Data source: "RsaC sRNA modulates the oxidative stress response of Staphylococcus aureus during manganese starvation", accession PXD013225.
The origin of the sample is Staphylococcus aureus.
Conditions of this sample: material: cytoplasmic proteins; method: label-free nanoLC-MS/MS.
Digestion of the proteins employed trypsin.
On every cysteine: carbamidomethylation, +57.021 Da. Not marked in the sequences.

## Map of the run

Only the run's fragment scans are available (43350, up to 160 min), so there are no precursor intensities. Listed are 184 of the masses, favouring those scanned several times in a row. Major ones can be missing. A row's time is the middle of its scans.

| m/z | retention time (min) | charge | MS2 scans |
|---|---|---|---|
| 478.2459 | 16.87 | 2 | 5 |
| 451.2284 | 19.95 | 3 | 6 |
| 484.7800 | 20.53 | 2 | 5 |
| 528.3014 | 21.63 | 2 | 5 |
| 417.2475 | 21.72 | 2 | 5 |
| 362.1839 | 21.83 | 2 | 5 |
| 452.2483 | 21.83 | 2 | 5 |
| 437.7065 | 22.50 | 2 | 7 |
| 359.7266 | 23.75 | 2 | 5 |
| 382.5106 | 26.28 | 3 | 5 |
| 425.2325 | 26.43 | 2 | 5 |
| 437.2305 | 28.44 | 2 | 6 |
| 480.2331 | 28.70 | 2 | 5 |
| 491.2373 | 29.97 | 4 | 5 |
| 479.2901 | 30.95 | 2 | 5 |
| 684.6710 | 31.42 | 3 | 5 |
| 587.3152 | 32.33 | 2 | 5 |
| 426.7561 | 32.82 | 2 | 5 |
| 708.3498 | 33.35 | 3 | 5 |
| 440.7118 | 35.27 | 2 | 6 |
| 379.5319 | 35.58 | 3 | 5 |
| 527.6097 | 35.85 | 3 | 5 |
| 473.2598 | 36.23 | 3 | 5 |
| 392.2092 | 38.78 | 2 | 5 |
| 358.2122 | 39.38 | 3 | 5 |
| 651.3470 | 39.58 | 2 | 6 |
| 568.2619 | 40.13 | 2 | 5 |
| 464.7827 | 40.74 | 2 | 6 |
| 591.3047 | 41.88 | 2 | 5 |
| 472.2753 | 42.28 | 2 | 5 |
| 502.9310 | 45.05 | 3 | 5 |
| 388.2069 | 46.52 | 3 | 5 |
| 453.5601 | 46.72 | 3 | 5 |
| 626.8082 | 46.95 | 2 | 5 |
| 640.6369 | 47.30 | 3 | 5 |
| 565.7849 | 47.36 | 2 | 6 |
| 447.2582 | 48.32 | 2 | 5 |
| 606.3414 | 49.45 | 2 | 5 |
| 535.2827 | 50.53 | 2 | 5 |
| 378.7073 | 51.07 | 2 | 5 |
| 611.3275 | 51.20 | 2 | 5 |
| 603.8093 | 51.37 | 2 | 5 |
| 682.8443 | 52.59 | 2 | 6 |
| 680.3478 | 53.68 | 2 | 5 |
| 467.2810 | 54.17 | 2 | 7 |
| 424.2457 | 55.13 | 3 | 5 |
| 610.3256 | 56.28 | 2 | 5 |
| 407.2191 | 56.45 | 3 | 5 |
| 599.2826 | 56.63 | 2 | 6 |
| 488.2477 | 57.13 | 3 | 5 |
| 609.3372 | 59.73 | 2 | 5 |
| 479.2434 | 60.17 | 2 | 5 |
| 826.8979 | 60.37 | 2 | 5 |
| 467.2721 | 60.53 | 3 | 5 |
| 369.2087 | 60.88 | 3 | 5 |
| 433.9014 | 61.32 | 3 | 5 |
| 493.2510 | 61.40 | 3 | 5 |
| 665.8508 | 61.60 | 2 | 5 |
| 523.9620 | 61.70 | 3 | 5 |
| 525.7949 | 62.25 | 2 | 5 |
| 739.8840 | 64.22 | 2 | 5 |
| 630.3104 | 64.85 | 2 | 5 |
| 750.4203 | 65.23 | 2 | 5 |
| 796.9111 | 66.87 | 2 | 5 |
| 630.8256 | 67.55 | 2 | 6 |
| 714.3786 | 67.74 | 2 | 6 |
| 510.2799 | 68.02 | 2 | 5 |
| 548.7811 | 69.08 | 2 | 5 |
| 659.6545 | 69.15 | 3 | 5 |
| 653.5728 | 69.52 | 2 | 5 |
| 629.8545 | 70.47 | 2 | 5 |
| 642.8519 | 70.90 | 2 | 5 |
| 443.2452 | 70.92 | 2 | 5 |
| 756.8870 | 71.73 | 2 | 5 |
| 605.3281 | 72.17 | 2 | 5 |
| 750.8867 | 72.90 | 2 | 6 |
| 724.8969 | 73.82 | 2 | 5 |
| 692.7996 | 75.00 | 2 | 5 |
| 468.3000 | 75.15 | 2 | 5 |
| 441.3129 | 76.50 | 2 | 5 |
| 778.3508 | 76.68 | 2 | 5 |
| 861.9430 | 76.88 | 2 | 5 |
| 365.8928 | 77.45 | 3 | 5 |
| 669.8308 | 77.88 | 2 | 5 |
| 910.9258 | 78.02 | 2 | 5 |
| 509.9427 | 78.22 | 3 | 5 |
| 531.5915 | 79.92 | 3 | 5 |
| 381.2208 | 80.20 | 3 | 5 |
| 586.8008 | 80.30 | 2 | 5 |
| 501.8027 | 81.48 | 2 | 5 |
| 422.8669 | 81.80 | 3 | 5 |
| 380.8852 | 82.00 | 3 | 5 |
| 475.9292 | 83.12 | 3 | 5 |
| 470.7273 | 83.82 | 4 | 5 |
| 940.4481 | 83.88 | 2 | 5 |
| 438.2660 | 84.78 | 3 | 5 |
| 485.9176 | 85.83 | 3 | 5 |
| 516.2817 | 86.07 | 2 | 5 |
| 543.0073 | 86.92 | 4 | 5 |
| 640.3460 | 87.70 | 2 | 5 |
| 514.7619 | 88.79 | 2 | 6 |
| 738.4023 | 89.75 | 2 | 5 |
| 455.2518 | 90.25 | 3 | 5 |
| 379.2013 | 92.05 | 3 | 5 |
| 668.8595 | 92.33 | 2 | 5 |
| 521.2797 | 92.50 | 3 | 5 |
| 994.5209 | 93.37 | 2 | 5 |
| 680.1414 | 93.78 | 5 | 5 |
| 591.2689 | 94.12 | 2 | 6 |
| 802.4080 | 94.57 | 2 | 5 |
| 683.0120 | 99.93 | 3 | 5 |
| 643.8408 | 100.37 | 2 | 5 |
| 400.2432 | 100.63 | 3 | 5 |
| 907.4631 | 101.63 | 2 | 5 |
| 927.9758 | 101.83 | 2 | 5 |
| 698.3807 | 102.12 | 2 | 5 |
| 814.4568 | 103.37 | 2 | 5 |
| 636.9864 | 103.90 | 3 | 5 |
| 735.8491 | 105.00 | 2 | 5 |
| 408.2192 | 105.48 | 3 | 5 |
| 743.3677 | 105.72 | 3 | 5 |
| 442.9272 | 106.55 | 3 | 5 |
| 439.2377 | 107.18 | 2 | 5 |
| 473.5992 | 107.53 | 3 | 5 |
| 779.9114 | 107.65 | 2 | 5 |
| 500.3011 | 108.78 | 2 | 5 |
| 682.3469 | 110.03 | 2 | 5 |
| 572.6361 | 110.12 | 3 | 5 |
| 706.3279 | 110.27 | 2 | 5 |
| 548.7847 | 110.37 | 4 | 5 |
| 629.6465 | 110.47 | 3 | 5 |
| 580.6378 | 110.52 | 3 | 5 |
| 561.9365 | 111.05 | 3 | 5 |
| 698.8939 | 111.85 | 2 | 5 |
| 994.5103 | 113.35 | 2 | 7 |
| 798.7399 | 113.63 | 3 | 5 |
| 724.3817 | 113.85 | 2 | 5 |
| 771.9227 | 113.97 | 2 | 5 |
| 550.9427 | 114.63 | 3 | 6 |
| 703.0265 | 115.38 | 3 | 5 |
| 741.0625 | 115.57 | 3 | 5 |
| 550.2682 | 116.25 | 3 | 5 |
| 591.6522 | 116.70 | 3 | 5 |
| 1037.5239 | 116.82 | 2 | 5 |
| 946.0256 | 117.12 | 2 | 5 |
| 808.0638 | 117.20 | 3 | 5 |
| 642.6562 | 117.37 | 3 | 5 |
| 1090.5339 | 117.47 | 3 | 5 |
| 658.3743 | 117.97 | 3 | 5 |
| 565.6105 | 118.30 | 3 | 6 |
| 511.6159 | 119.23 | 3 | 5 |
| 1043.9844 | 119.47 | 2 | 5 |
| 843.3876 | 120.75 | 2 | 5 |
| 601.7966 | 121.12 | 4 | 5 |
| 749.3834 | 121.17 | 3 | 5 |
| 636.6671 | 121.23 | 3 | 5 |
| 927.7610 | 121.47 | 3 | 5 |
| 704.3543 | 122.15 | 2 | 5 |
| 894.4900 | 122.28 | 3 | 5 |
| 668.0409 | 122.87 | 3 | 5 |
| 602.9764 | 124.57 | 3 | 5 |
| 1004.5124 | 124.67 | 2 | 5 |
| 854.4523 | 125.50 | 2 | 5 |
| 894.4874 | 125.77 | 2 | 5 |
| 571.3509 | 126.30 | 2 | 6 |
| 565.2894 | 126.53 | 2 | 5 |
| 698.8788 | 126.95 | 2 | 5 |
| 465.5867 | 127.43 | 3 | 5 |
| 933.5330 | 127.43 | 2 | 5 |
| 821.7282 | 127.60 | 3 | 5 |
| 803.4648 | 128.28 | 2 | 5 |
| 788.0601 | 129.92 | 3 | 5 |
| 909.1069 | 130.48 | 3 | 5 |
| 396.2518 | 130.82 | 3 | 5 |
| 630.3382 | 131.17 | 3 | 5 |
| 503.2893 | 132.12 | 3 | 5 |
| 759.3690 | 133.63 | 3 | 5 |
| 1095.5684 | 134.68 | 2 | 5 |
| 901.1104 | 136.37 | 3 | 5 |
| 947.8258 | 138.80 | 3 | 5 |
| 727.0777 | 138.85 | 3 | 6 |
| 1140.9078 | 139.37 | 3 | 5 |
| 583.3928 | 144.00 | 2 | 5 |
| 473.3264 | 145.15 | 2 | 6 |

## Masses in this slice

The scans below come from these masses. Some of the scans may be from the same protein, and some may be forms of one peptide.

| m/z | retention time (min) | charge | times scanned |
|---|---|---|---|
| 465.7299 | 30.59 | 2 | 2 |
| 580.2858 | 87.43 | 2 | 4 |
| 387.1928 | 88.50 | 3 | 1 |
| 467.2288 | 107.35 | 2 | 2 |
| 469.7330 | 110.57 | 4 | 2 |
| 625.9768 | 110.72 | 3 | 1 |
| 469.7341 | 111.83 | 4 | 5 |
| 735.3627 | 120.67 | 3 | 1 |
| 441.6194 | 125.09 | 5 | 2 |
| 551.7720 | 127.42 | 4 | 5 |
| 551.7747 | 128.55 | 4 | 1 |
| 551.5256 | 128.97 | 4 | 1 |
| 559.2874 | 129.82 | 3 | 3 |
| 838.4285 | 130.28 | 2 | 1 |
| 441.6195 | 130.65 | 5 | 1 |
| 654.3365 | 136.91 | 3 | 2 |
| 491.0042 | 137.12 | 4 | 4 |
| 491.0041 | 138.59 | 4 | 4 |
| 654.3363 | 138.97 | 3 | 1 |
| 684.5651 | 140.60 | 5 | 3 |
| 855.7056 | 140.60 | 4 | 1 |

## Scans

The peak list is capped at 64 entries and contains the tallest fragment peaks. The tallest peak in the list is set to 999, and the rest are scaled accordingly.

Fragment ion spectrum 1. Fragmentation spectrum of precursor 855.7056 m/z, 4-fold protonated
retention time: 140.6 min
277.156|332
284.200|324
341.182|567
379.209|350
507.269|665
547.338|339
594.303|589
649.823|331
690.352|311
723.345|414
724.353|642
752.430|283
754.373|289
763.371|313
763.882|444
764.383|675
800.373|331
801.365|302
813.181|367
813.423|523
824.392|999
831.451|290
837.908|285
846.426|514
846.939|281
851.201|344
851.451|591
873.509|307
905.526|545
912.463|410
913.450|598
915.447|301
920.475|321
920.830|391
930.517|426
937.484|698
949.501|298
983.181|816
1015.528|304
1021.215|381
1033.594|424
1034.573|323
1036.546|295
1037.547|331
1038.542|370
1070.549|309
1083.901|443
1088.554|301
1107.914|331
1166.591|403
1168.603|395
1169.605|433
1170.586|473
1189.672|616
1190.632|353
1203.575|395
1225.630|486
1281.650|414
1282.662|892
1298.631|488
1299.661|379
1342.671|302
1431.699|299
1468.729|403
Fragment annotation:
547.338 y4
905.526 y7
1033.594 y8
1189.672 y10
930.517 y16^2
920.475 y24^3
949.501 y25^3
983.181 y26^3
912.463 b9
1203.575 b12
1431.699 b14
837.908 b16^2
915.447 b26^3
341.182 b4-H2O
1298.631 b13-H2O
649.823 b13-H2O^2
1299.661 b25-NH3^2
851.201 parent-NH3^4
851.451 parent-NH3^4 13C
Best candidate: VASTITSHDAGYLDKDLETIVGVQTEKPFKR as its M+1 isotope
Estimated probability: 90%
Source protein: Formate acetyltransferase (pflB, Q99WZ7)

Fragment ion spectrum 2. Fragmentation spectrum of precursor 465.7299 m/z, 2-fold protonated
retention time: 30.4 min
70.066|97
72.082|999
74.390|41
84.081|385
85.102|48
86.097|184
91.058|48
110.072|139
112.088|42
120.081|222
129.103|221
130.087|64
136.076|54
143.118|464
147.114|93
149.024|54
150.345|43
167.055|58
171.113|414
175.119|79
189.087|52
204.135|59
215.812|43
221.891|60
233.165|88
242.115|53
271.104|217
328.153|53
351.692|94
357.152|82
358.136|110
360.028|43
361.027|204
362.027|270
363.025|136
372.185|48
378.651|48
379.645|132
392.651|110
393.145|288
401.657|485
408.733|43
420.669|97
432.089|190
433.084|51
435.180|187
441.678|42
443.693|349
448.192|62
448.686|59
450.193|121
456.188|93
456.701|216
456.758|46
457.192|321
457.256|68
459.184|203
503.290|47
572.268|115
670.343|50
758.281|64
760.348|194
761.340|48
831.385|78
Fragment annotation:
271.104 y2
358.136 y3
459.184 y4
572.268 y5
760.348 y7
831.385 y8
171.113 b2
328.153 y6-H2O^2
143.118 a2
72.082 Imm-V
86.097 Imm-L/I
110.072 Imm-H
Best candidate: VASTITSHD
Estimated probability: 99%
Source protein: Formate acetyltransferase (pflB, Q99WZ7)

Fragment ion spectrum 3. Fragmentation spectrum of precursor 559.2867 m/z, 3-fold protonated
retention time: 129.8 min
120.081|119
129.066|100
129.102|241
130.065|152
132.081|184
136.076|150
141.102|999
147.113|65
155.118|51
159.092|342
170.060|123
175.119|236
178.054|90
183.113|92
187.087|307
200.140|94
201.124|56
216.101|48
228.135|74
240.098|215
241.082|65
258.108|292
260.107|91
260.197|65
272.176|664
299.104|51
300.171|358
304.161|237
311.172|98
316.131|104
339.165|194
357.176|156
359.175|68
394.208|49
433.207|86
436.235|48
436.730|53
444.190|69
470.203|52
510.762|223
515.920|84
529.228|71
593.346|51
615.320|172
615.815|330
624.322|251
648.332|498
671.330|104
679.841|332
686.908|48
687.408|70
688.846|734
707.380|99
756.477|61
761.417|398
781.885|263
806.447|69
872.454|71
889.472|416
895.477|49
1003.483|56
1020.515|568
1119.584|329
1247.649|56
Fragment annotation:
175.119 y1
304.161 y2
433.207 y3
648.332 y5
761.417 y6
889.472 y7
1020.515 y8
510.762 y8^2
1119.584 y9
1247.649 y10
624.322 y10^2
688.846 y11^2
781.885 y12^2
300.171 b2
872.454 y7-NH3
436.235 y7-H2O^2
436.730 y7-NH3^2
1003.483 y8-NH3
615.320 y10-H2O^2
615.815 y10-NH3^2
679.841 y11-H2O^2
272.176 a2
183.113 int(LS-H2O)
200.140 int(QV-CO)
201.124 int(LS)
228.135 int(QV)
240.098 int(EQ-H2O)
258.108 int(EQ)
260.107 int(MQ)
316.131 int(WE)
339.165 int(EQV-H2O)
357.176 int(EQV)
359.175 int(QVM)
444.190 int(WEQ)
159.092 Imm-W
Best candidate: LWEQVMQLSKEER
Estimated probability: 99%
Source protein: Formate acetyltransferase (pflB, Q99WZ7)

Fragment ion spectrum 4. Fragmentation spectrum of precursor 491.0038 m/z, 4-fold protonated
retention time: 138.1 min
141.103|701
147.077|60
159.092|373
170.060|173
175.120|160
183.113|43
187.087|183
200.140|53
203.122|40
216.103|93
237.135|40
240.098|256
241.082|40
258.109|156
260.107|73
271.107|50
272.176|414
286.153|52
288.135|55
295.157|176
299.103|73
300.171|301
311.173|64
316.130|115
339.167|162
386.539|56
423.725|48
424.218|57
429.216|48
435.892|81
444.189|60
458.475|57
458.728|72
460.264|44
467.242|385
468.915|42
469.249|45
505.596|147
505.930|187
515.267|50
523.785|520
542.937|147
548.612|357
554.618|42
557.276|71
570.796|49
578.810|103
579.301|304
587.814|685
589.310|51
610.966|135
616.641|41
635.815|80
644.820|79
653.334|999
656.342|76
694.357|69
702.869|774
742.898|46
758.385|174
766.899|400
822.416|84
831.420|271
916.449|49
Relative to scan 3, this peptide measures about 285.15 Da heavier. The peaks in common include that scan's b2 and y1. Moved by the same mass, divided by the ion's charge: scan 3's y2 to 589.310 (y4 here), y8^2 to 653.334 (y10^2 here), y10^2 to 766.899 (y12^2 here), y11^2 to 831.420 (y13^2 here).
Fragment annotation:
175.120 y1
460.264 y3
589.310 y4
295.157 y4^2
423.725 y6^2
467.242 y7^2
523.785 y8^2
587.814 y9^2
653.334 y10^2
435.892 y10^3
702.869 y11^2
468.915 y11^3
766.899 y12^2
831.420 y13^2
554.618 y13^3
616.641 y14^3
300.171 b2
429.216 b3
557.276 b4
656.342 b5
286.153 y2-H2O
916.449 y7-NH3
458.728 y7-NH3^2
515.267 y8-NH3^2
578.810 y9-H2O^2
579.301 y9-NH3^2
644.820 y10-NH3^2
694.357 y11-NH3^2
758.385 y12-NH3^2
822.416 y13-H2O^2
272.176 a2
240.098 int(EQ-H2O)
258.109 int(EQ)
260.107 int(MQ)
288.135 int(WE-CO)
316.130 int(WE)
444.189 int(WEQ)
159.092 Imm-W
469.249 y11^3 13C
Best candidate: LWEQVMQLSKEERER
Estimated probability: 99%
Source protein: Formate acetyltransferase (pflB, Q99WZ7)

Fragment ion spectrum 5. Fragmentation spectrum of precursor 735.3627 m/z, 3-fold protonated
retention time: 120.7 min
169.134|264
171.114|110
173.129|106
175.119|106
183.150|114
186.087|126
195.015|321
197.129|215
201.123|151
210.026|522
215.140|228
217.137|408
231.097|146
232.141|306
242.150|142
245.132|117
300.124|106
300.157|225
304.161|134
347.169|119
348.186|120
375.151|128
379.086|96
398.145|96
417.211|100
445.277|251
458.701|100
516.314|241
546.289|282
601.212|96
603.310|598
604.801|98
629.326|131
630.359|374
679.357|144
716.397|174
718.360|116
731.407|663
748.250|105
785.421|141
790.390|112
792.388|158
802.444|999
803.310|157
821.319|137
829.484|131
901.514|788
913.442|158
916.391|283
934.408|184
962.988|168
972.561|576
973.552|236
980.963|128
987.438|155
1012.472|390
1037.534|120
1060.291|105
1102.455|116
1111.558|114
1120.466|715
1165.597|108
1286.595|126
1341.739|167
Fragment annotation:
175.119 y1
232.141 y2
347.169 y3
679.357 y6
245.132 b2
790.390 y7-NH3
217.137 a2
Best candidate: MLETNKNHATAWQGFKN(+0.98)GR
Estimated probability: 75%
Could also be: none of these [25%]
Source protein: Formate acetyltransferase (pflB, Q99WZ7), if the peptide is right

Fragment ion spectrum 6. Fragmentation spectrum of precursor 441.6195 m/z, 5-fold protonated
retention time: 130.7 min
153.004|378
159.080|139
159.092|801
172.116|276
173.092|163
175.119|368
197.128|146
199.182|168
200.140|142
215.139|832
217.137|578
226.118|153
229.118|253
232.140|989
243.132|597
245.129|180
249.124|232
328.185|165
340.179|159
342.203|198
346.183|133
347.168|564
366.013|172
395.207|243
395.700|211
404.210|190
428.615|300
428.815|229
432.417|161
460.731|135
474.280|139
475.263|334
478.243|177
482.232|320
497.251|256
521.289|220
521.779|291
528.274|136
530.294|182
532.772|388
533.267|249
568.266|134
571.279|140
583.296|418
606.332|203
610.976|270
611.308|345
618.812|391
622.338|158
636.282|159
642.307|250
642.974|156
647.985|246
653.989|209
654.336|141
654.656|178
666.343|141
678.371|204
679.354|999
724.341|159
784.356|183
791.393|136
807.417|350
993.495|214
Fragment annotation:
175.119 y1
232.140 y2
347.168 y3
475.263 y4
159.092 y4^3
622.338 y5
679.354 y6
340.179 y6^2
807.417 y7
404.210 y7^2
993.495 y8
497.251 y8^2
532.772 y9^2
583.296 y10^2
618.812 y11^2
610.976 y16^3
653.989 y17^3
245.129 b2
395.700 y7-NH3^2
217.137 a2
346.183 a3
173.092 int(AT)
611.308 y16^3 13C
Best candidate: MLETNKNHATAWQGFKN(+0.98)GR
Estimated probability: 98%
Source protein: Formate acetyltransferase (pflB, Q99WZ7)

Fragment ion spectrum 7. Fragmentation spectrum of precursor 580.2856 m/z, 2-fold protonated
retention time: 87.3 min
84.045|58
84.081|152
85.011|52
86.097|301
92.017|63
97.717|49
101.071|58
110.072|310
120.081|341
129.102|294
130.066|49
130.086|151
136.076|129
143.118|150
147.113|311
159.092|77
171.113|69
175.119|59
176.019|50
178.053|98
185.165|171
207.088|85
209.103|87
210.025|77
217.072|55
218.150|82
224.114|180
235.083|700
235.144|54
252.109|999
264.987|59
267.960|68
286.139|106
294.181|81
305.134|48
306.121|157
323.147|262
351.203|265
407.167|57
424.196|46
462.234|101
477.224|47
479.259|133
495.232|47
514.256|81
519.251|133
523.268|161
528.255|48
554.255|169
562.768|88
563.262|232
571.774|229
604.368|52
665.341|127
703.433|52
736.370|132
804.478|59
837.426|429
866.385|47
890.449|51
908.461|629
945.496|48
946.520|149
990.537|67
Fragment annotation:
147.113 y1
294.181 y2
351.203 y3
479.259 y4
665.341 y5
736.370 y6
837.426 y7
908.461 y8
523.268 y9^2
252.109 b2
323.147 b3
424.196 b4
495.232 b5
866.385 b8
129.102 y1-H2O
130.086 y1-NH3
462.234 y4-NH3
890.449 y8-H2O
514.256 y9-H2O^2
235.083 b2-NH3
305.134 b3-H2O
306.121 b3-NH3
407.167 b4-NH3
477.224 b5-H2O
224.114 a2
571.774 parent-NH3^2
209.103 int(HA)
84.045 Imm-Q-NH3
84.081 Imm-K-NH3
101.071 Imm-Q
110.072 Imm-H
120.081 Imm-F
159.092 Imm-W
Best candidate: NHATAWQGFK
Estimated probability: 99%
Source protein: Formate acetyltransferase (pflB, Q99WZ7)

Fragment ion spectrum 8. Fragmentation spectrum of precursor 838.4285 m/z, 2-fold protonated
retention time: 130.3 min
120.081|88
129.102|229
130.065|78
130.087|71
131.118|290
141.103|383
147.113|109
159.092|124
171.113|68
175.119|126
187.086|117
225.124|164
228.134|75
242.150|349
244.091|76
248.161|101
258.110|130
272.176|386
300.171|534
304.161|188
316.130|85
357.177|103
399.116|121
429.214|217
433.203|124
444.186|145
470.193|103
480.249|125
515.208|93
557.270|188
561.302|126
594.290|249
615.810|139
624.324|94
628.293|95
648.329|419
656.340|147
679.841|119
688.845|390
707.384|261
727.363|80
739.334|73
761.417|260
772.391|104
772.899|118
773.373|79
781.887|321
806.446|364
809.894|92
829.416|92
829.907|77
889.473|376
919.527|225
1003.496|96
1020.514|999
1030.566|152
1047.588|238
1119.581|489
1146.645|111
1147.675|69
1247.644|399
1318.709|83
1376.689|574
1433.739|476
Same neutral mass as scan 3, in a different charge state and at about the same time. Recurring here: scan 3's y6, y7, y8, y9, y10, y10^2, y11^2 and y12^2.
Fragment annotation:
175.119 y1
304.161 y2
433.203 y3
561.302 y4
648.329 y5
761.417 y6
889.473 y7
1020.514 y8
1119.581 y9
1247.644 y10
624.324 y10^2
1376.689 y11
688.845 y11^2
781.887 y12^2
300.171 b2
429.214 b3
557.270 b4
656.340 b5
1003.496 y8-NH3
615.810 y10-NH3^2
679.841 y11-H2O^2
773.373 y12-NH3^2
272.176 a2
829.416 parent-H2O^2
829.907 parent-NH3^2
228.134 int(QV)
242.150 int(QL)
258.110 int(EQ)
316.130 int(WE)
357.177 int(EQV)
444.186 int(WEQ)
159.092 Imm-W
Best candidate: LWEQVMQLSKEER
Estimated probability: 99%
Source protein: Formate acetyltransferase (pflB, Q99WZ7)

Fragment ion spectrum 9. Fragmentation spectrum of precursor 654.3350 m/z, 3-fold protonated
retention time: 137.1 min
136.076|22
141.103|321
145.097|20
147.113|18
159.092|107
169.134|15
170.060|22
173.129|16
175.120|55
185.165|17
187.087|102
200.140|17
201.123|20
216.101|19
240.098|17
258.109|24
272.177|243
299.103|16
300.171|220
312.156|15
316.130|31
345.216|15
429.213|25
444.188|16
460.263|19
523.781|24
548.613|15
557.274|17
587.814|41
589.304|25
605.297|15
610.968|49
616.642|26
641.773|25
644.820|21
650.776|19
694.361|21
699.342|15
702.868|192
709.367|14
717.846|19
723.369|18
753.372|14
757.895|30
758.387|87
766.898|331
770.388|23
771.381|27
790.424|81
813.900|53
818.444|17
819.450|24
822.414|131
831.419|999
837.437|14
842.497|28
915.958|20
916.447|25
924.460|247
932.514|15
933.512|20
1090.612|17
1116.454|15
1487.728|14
Same neutral mass as scan 4, in a different charge state. Shared peaks include that scan's y3, y4, y8^2, y9^2, y11^2, y12^2, y13^2 and y14^3.
Fragment annotation:
175.120 y1
460.263 y3
589.304 y4
523.781 y8^2
587.814 y9^2
702.868 y11^2
766.898 y12^2
831.419 y13^2
924.460 y14^2
616.642 y14^3
300.171 b2
429.213 b3
557.274 b4
916.447 y7-NH3
644.820 y10-NH3^2
694.361 y11-NH3^2
757.895 y12-H2O^2
758.387 y12-NH3^2
822.414 y13-H2O^2
272.177 a2
173.129 int(LS-CO)
201.123 int(LS)
240.098 int(EQ-H2O)
258.109 int(EQ)
316.130 int(WE)
444.188 int(WEQ)
159.092 Imm-W
Best candidate: LWEQVMQLSKEERER
Estimated probability: 99%
Source protein: Formate acetyltransferase (pflB, Q99WZ7)

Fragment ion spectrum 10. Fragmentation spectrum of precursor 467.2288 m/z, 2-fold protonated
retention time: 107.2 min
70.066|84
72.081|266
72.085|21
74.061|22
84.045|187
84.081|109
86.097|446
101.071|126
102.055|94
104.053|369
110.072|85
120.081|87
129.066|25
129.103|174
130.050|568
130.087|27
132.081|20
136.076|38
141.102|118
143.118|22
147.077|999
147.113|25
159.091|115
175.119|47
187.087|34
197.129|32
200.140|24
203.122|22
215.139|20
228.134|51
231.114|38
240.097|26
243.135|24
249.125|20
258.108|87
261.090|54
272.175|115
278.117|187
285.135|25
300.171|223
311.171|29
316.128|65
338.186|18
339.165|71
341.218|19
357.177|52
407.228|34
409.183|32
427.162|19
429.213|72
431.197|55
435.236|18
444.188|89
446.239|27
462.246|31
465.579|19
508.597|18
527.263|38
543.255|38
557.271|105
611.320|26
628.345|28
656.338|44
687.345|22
Relative to scan 3, this peptide measures about 742.40 Da lighter. The peaks in common include scan 3's b2. Shifted by that mass: scan 3's y7 to 147.077 (y1 here), y8 to 278.117 (y2 here).
Fragment annotation:
147.077 y1
278.117 y2
300.171 b2
429.213 b3
557.271 b4
656.338 b5
129.066 y1-H2O
130.050 y1-NH3
261.090 y2-NH3
272.175 a2
628.345 a5
200.140 int(QV-CO)
203.122 int(VM-CO)
228.134 int(QV)
231.114 int(VM)
240.097 int(EQ-H2O)
258.108 int(EQ)
316.128 int(WE)
339.165 int(EQV-H2O)
357.177 int(EQV)
444.188 int(WEQ)
543.255 int(WEQV)
72.081 Imm-V
84.045 Imm-E-H2O
86.097 Imm-L/I
101.071 Imm-Q
102.055 Imm-E
104.053 Imm-M
159.091 Imm-W
Best candidate: LWEQVMQ
Estimated probability: 90%
Source protein: Formate acetyltransferase (pflB, Q99WZ7)

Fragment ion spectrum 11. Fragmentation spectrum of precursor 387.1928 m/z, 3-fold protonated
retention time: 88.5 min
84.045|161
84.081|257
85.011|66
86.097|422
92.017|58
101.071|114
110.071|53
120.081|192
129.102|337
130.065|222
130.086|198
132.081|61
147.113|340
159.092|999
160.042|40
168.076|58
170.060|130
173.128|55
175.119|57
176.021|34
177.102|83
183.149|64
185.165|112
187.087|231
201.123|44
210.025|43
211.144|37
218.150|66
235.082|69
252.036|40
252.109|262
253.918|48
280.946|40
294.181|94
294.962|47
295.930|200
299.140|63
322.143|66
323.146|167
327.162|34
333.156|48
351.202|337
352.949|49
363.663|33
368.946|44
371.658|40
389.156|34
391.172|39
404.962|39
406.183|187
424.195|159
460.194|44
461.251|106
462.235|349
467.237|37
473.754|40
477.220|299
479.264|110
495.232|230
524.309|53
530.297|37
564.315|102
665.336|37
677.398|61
The same neutral mass as scan 7, in a different charge state. The peaks in common include that scan's b3, b4, b5, y1, y2, y3, y4 and y5.
Fragment annotation:
147.113 y1
294.181 y2
351.202 y3
479.264 y4
665.336 y5
252.109 b2
323.146 b3
424.195 b4
495.232 b5
129.102 y1-H2O
130.086 y1-NH3
461.251 y4-H2O
462.235 y4-NH3
235.082 b2-NH3
406.183 b4-H2O
477.220 b5-H2O
467.237 a5
333.156 int(QGF)
84.045 Imm-Q-NH3
84.081 Imm-K-NH3
101.071 Imm-Q
110.071 Imm-H
120.081 Imm-F
159.092 Imm-W
Best candidate: NHATAWQGFK
Estimated probability: 99%
Source protein: Formate acetyltransferase (pflB, Q99WZ7)

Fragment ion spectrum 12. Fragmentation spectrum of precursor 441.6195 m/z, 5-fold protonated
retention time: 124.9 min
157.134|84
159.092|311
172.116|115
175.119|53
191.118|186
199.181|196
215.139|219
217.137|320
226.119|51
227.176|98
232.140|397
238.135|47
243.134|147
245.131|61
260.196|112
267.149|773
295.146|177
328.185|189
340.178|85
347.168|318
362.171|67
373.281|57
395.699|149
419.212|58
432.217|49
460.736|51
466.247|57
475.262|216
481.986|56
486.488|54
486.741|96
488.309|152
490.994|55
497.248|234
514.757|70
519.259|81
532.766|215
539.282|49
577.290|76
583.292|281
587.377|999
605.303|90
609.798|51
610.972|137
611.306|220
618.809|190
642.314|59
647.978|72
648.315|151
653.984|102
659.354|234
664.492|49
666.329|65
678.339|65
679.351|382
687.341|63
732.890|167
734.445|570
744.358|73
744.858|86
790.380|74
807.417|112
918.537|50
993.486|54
The same precursor as scan 6, but 6 min earlier. Shared peaks include scan 6's y7, y8, y8^2, y9^2, y10^2, y11^2, y16^3 and y17^3.
Fragment annotation:
175.119 y1
232.140 y2
347.168 y3
475.262 y4
238.135 y4^2
159.092 y4^3
679.351 y6
340.178 y6^2
807.417 y7
993.486 y8
497.248 y8^2
532.766 y9^2
583.292 y10^2
618.809 y11^2
687.341 y12^2
744.358 y13^2
539.282 y14^3
577.290 y15^3
610.972 y16^3
653.984 y17^3
245.131 b2
605.303 y5-NH3
790.380 y7-NH3
395.699 y7-NH3^2
609.798 y11-H2O^2
678.339 y12-H2O^2
217.137 a2
215.139 int(LE-CO)
243.134 int(LE)
611.306 y16^3 13C
744.858 y13^2 13C
Best candidate: MLETNKNHATAWQGFKN(+0.98)GR
Estimated probability: 99%
Source protein: Formate acetyltransferase (pflB, Q99WZ7)

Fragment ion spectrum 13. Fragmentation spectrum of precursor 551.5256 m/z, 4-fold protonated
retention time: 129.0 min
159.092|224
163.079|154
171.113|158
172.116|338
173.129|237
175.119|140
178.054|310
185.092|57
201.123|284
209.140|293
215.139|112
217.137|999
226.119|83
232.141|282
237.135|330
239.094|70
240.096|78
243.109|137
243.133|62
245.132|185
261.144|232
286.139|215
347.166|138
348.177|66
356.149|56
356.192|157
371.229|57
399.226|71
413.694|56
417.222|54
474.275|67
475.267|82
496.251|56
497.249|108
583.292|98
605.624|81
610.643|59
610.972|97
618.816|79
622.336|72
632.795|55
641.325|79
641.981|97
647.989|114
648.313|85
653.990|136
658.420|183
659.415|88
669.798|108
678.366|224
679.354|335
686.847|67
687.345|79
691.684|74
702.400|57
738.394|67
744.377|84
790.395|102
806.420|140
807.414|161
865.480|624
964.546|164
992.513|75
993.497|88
Compared with scan 6, the neutral mass is about 0.99 Da lighter. Recurring here: scan 6's b2, y1 and y2. Shifted by that mass, divided by the ion's charge: that scan's y4 to 474.275, y6 to 678.366, y7 to 806.420, y8 to 992.513, y16^3 to 610.643.
Fragment annotation:
175.119 y1
232.141 y2
474.275 y4
678.366 y6
806.420 y7
992.513 y8
686.847 y12^2
496.251 y13^3
610.643 y16^3
245.132 b2
347.166 b9^3
217.137 a2
159.092 Imm-W
610.972 y16^3 13C
687.345 y12^2 13C
Best candidate: MLETNKNHATAWQGFKNGR
Estimated probability: 99%
Source protein: Formate acetyltransferase (pflB, Q99WZ7)

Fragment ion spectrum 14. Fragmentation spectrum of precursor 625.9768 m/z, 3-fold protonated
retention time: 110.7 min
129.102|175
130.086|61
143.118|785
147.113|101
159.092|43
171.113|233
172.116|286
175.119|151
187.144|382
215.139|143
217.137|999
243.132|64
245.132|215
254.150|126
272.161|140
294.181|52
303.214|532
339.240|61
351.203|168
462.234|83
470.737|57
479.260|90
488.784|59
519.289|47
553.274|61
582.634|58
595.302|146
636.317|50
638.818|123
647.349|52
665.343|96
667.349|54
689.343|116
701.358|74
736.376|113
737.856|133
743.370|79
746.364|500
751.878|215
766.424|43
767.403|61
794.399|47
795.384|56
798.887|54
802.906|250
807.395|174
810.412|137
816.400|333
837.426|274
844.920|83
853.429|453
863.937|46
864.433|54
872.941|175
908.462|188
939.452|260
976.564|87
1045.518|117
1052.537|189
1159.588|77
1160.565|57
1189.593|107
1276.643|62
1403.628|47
Relative to scan 13, the neutral mass is about 327.16 Da lighter. Shared peaks include that scan's b2. Shifted by that mass: that scan's y4 to 147.113 (y1 here), y6 to 351.203 (y3 here), y7 to 479.260 (y4 here), y8 to 665.343 (y5 here).
Fragment annotation:
147.113 y1
294.181 y2
351.203 y3
479.260 y4
665.343 y5
736.376 y6
837.426 y7
908.462 y8
1045.518 y9
701.358 y12^2
751.878 y13^2
816.400 y14^2
872.941 y15^2
245.132 b2
129.102 y1-H2O
130.086 y1-NH3
462.234 y4-NH3
743.370 y13-NH3^2
807.395 y14-H2O^2
863.937 y15-H2O^2
864.433 y15-NH3^2
217.137 a2
159.092 Imm-W
Best candidate: MLETNKNHATAWQGFK
Estimated probability: 99%
Source protein: Formate acetyltransferase (pflB, Q99WZ7)
Looks chimeric with: GITINTSHIEYQTDKR (3+), giving b2 171.113, y1 175.119, b3 272.161, y2 303.214, y4 519.289, y5 647.349, y6 810.412, y7 939.452, y8 1052.537, y9 1189.593

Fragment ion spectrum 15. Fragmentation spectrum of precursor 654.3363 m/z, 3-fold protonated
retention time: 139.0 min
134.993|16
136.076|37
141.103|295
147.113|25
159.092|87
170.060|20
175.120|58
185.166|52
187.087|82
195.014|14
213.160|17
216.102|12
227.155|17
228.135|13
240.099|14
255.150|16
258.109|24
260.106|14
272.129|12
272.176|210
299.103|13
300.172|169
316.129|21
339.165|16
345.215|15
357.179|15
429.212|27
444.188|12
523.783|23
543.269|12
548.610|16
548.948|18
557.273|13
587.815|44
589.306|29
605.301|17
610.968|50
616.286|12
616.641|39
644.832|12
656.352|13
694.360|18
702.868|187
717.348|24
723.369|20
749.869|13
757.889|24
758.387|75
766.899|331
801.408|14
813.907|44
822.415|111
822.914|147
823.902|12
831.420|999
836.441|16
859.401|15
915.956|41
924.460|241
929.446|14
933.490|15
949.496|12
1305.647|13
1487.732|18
Same neutral mass as scan 4, at another charge. Recurring here: that scan's y1, y4, y8^2, y9^2, y11^2, y12^2, y13^2 and y14^3.
Fragment annotation:
175.120 y1
589.306 y4
523.783 y8^2
587.815 y9^2
702.868 y11^2
766.899 y12^2
831.420 y13^2
924.460 y14^2
616.641 y14^3
300.172 b2
429.212 b3
557.273 b4
694.360 y11-NH3^2
757.889 y12-H2O^2
758.387 y12-NH3^2
822.415 y13-H2O^2
822.914 y13-NH3^2
272.176 a2
228.135 int(QV)
240.099 int(EQ-H2O)
258.109 int(EQ)
260.106 int(MQ)
316.129 int(WE)
339.165 int(EQV-H2O)
357.179 int(EQV)
444.188 int(WEQ)
159.092 Imm-W
Best candidate: LWEQVMQLSKEERER
Estimated probability: 99%
Source protein: Formate acetyltransferase (pflB, Q99WZ7)

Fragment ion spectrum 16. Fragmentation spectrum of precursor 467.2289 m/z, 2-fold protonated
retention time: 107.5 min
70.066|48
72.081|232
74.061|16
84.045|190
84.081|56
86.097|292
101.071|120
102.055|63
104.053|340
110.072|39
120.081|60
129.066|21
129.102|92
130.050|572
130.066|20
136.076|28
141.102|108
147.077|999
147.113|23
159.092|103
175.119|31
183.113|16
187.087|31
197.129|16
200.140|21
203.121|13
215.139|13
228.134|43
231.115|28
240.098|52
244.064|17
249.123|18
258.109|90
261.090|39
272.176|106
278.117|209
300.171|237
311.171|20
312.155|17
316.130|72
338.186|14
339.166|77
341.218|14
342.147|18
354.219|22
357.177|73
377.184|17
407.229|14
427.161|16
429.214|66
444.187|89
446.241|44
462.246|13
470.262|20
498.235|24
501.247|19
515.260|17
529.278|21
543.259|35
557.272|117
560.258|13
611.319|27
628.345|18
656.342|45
The same precursor as scan 10 and at about the same time. The peaks in common include that scan's b2, b3, b4, b5, y1 and y2.
Fragment annotation:
147.077 y1
278.117 y2
377.184 y3
300.171 b2
429.214 b3
557.272 b4
656.342 b5
129.066 y1-H2O
130.050 y1-NH3
261.090 y2-NH3
272.176 a2
529.278 a4
628.345 a5
200.140 int(QV-CO)
203.121 int(VM-CO)
228.134 int(QV)
231.115 int(VM)
240.098 int(EQ-H2O)
258.109 int(EQ)
316.130 int(WE)
339.166 int(EQV-H2O)
357.177 int(EQV)
444.187 int(WEQ)
543.259 int(WEQV)
72.081 Imm-V
84.045 Imm-E-H2O
86.097 Imm-L/I
101.071 Imm-Q
102.055 Imm-E
104.053 Imm-M
159.092 Imm-W
Best candidate: LWEQVMQ
Estimated probability: 90%
Source protein: Formate acetyltransferase (pflB, Q99WZ7)

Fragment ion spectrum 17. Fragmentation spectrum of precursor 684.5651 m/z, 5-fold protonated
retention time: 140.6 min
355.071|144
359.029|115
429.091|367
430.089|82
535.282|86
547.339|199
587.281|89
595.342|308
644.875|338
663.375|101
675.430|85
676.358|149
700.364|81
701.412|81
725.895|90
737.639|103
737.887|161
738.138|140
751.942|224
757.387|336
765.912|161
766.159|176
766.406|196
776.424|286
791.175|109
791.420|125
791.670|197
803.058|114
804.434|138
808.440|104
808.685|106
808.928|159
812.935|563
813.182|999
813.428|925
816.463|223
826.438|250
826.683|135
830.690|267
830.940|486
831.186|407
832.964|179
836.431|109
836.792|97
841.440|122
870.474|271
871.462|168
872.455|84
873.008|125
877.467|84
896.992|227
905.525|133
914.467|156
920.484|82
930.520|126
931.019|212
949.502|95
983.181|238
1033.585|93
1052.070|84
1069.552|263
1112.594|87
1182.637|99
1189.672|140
Fragment annotation:
547.339 y4
675.430 y5
905.525 y7
1033.585 y8
1189.672 y10
595.342 y10^2
644.875 y11^2
701.412 y12^2
751.942 y13^2
816.463 y14^2
873.008 y15^2
930.520 y16^2
663.375 y17^3
1052.070 y18^2
920.484 y24^3
949.502 y25^3
983.181 y26^3
872.455 b25^3
931.019 y16^2 13C
Best candidate: VASTITSHDAGYLDKDLETIVGVQTEKPFKR
Estimated probability: 99%
Source protein: Formate acetyltransferase (pflB, Q99WZ7)

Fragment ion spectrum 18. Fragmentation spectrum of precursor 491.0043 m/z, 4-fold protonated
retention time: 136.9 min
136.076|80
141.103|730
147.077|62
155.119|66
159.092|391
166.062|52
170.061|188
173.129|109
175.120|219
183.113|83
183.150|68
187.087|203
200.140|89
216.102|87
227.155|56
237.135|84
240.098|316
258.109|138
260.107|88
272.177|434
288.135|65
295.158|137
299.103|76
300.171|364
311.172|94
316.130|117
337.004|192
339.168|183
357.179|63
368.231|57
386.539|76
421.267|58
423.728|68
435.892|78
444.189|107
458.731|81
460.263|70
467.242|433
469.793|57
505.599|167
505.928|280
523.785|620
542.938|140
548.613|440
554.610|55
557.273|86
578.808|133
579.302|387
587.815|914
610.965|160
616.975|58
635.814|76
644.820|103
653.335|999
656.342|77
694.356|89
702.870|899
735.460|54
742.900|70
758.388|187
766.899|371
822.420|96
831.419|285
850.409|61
Same neutral mass as scan 15, at another charge, but 2 min earlier. Shared peaks include that scan's b2, b4, y1, y8^2, y9^2, y11^2, y12^2 and y13^2.
Fragment annotation:
175.120 y1
460.263 y3
295.158 y4^2
423.728 y6^2
467.242 y7^2
523.785 y8^2
587.815 y9^2
653.335 y10^2
435.892 y10^3
702.870 y11^2
766.899 y12^2
831.419 y13^2
300.171 b2
557.273 b4
656.342 b5
458.731 y7-NH3^2
578.808 y9-H2O^2
579.302 y9-NH3^2
644.820 y10-NH3^2
694.356 y11-NH3^2
758.388 y12-NH3^2
822.420 y13-H2O^2
272.177 a2
240.098 int(EQ-H2O)
258.109 int(EQ)
260.107 int(MQ)
288.135 int(WE-CO)
316.130 int(WE)
339.168 int(EQV-H2O)
357.179 int(EQV)
444.189 int(WEQ)
159.092 Imm-W
Best candidate: LWEQVMQLSKEERER
Estimated probability: 99%
Source protein: Formate acetyltransferase (pflB, Q99WZ7)

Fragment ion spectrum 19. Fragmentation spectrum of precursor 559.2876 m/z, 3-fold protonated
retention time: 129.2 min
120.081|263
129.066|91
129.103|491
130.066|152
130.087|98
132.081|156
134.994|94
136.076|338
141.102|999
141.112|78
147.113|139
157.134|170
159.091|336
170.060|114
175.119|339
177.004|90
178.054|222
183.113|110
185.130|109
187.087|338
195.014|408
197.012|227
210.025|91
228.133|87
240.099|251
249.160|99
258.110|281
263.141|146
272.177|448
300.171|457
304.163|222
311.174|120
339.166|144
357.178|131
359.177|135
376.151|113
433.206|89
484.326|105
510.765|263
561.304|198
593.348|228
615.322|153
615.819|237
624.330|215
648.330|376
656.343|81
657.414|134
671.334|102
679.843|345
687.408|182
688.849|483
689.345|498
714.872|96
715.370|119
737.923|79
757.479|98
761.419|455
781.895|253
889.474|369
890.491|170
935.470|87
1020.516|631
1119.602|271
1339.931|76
Same neutral mass as scan 8, in a different charge state. Recurring here: that scan's y5, y6, y7, y8, y9, y10^2, y11^2 and y12^2.
Fragment annotation:
175.119 y1
304.163 y2
433.206 y3
561.304 y4
648.330 y5
761.419 y6
889.474 y7
1020.516 y8
510.765 y8^2
1119.602 y9
624.330 y10^2
688.849 y11^2
781.895 y12^2
300.171 b2
656.343 b5
615.322 y10-H2O^2
615.819 y10-NH3^2
679.843 y11-H2O^2
272.177 a2
240.099 int(EQ-H2O)
258.110 int(EQ)
339.166 int(EQV-H2O)
357.178 int(EQV)
359.177 int(QVM)
159.091 Imm-W
689.345 y11^2 13C
Best candidate: LWEQVMQLSKEER
Estimated probability: 99%
Source protein: Formate acetyltransferase (pflB, Q99WZ7)

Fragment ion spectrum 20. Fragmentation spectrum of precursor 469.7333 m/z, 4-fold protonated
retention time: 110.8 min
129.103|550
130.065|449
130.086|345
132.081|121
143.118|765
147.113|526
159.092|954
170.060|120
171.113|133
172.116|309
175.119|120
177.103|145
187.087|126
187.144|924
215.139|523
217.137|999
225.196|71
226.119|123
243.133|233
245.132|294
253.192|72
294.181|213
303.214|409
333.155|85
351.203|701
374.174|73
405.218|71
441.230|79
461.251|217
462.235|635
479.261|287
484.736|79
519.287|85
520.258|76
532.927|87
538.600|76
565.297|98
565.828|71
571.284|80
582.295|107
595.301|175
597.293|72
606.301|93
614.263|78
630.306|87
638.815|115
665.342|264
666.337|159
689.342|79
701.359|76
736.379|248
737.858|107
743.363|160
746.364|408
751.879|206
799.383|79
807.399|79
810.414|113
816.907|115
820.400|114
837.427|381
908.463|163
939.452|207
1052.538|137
The same neutral mass as scan 14, in a different charge state and at about the same time. The peaks in common include that scan's y3, y4, y5, y6, y7, y8, y12^2 and y13^2.
Fragment annotation:
147.113 y1
294.181 y2
351.203 y3
479.261 y4
665.342 y5
736.379 y6
837.427 y7
908.463 y8
701.359 y12^2
751.879 y13^2
582.295 y15^3
245.132 b2
374.174 b3
484.736 b8^2
520.258 b9^2
606.301 b11^2
129.103 y1-H2O
130.086 y1-NH3
461.251 y4-H2O
462.235 y4-NH3
820.400 y7-NH3
571.284 y10-H2O^2
743.363 y13-NH3^2
807.399 y14-H2O^2
597.293 b11-H2O^2
217.137 a2
215.139 int(LE-CO)
243.133 int(LE)
333.155 int(QGF)
159.092 Imm-W
Best candidate: MLETNKNHATAWQGFK
Estimated probability: 99%
Source protein: Formate acetyltransferase (pflB, Q99WZ7)

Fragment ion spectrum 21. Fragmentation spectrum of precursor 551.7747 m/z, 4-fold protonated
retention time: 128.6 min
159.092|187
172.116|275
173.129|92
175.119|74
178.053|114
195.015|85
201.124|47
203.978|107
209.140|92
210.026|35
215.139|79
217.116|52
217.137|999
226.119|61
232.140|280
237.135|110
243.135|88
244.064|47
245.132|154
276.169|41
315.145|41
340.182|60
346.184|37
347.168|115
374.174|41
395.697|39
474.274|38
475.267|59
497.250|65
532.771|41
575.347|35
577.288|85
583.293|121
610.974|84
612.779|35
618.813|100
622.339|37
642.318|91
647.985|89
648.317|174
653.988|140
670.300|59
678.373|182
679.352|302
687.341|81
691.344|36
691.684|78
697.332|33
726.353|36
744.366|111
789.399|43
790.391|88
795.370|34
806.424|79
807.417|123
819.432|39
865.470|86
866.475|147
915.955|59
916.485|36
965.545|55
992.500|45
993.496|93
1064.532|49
The same neutral mass as scan 6, in a different charge state, but 2 min earlier. Shared peaks include that scan's y7, y8, y8^2, y9^2, y10^2, y11^2, y16^3 and y17^3.
Fragment annotation:
175.119 y1
232.140 y2
347.168 y3
475.267 y4
159.092 y4^3
622.339 y5
679.352 y6
340.182 y6^2
807.417 y7
993.496 y8
497.250 y8^2
1064.532 y9
532.771 y9^2
583.293 y10^2
618.813 y11^2
687.341 y12^2
744.366 y13^2
577.288 y15^3
915.955 y16^2
610.974 y16^3
653.988 y17^3
691.684 y18^3
245.132 b2
374.174 b3
790.391 y7-NH3
395.697 y7-NH3^2
217.137 a2
346.184 a3
215.139 int(LE-CO)
243.135 int(LE)
315.145 int(WQ)
Best candidate: MLETNKNHATAWQGFKN(+0.98)GR
Estimated probability: 99%
Source protein: Formate acetyltransferase (pflB, Q99WZ7)

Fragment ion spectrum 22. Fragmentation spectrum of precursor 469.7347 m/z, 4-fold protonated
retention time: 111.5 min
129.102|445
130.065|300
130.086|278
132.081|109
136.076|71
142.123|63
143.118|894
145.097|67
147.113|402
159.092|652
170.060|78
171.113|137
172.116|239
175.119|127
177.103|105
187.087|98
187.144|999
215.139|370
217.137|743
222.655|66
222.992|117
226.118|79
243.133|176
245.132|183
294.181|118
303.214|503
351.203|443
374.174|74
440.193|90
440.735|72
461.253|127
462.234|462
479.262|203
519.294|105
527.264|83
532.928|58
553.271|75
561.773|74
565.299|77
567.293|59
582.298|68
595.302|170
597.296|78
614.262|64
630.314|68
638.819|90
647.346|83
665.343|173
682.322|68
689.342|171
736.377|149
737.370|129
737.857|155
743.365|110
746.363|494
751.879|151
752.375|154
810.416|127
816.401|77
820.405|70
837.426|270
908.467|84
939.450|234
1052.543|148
The same neutral mass as scan 14, in a different charge state. Shared peaks include scan 14's y3, y4, y5, y6, y7, y8, y13^2 and y14^2.
Fragment annotation:
147.113 y1
294.181 y2
351.203 y3
479.262 y4
665.343 y5
736.377 y6
837.426 y7
908.467 y8
751.879 y13^2
816.401 y14^2
582.298 y15^3
245.132 b2
374.174 b3
129.102 y1-H2O
130.086 y1-NH3
461.253 y4-H2O
462.234 y4-NH3
820.405 y7-NH3
743.365 y13-NH3^2
561.773 b10-H2O^2
597.296 b11-H2O^2
217.137 a2
159.092 Imm-W
752.375 y13^2 13C
Best candidate: MLETNKNHATAWQGFK
Estimated probability: 99%
Source protein: Formate acetyltransferase (pflB, Q99WZ7)

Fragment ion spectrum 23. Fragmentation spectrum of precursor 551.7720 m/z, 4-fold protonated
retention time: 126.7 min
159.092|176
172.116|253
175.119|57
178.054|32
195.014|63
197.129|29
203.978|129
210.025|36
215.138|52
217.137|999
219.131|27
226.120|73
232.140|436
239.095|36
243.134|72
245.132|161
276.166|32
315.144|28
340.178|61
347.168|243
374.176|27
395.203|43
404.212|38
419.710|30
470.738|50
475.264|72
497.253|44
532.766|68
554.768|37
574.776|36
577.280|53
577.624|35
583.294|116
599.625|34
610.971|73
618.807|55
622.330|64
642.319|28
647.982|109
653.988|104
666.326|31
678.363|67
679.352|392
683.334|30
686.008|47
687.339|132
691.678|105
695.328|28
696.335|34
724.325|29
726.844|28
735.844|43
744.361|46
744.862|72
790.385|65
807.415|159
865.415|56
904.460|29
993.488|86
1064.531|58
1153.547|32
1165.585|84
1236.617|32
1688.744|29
Same neutral mass as scan 6, at another charge, but 4 min earlier. Shared peaks include that scan's y7^2, y8, y8^2, y9^2, y10^2, y11^2, y16^3 and y17^3.
Fragment annotation:
175.119 y1
232.140 y2
347.168 y3
475.264 y4
159.092 y4^3
622.330 y5
679.352 y6
340.178 y6^2
807.415 y7
404.212 y7^2
993.488 y8
497.253 y8^2
1064.531 y9
532.766 y9^2
1165.585 y10
583.294 y10^2
1236.617 y11
618.807 y11^2
687.339 y12^2
744.361 y13^2
610.971 y16^3
653.988 y17^3
691.678 y18^3
245.132 b2
374.176 b3
865.415 b15^2
577.280 b15^3
790.385 y7-NH3
574.776 y10-NH3^2
735.844 y13-NH3^2
217.137 a2
215.138 int(LE-CO)
243.134 int(LE)
315.144 int(WQ)
744.862 y13^2 13C
Best candidate: MLETNKNHATAWQGFKN(+0.98)GR
Estimated probability: 99%
Source protein: Formate acetyltransferase (pflB, Q99WZ7)

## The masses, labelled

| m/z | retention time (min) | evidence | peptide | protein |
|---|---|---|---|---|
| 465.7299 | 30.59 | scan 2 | VASTITSHD | pflB |
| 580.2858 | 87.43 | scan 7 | NHATAWQGFK | pflB |
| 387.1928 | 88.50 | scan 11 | NHATAWQGFK | pflB |
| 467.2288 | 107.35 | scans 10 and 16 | LWEQVMQ | pflB |
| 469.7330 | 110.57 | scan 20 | MLETNKNHATAWQGFK | pflB |
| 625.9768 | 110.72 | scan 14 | MLETNKNHATAWQGFK | pflB |
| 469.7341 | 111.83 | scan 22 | MLETNKNHATAWQGFK | pflB |
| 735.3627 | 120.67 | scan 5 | MLETNKNHATAWQGFKN(+0.98)GR (uncertain) | pflB, if the peptide is right |
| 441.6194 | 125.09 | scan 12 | MLETNKNHATAWQGFKN(+0.98)GR | pflB |
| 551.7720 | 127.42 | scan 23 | MLETNKNHATAWQGFKN(+0.98)GR | pflB |
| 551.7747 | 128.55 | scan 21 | MLETNKNHATAWQGFKN(+0.98)GR | pflB |
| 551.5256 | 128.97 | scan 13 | MLETNKNHATAWQGFKNGR | pflB |
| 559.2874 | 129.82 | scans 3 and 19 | LWEQVMQLSKEER | pflB |
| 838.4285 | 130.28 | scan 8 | LWEQVMQLSKEER | pflB |
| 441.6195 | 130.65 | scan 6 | MLETNKNHATAWQGFKN(+0.98)GR | pflB |
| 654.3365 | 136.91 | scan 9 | LWEQVMQLSKEERER | pflB |
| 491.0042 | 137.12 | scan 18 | LWEQVMQLSKEERER | pflB |
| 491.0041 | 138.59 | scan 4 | LWEQVMQLSKEERER | pflB |
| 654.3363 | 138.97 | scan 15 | LWEQVMQLSKEERER | pflB |
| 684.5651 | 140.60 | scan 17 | VASTITSHDAGYLDKDLETIVGVQTEKPFKR | pflB |
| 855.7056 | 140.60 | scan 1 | VASTITSHDAGYLDKDLETIVGVQTEKPFKR as its M+1 isotope | pflB |

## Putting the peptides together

- Scans 1, 2, 3, 4, 6, 7, 8, 9, 10, 11, 12, 13, 14, 15, 16, 17, 18, 19, 20, 21, 22 and 23: 8 peptides of Formate acetyltransferase (pflB, Q99WZ7). These scans cover residues 1-19, 54-68 and 78-108 of its 749 residues. Scan 5 may belong here too.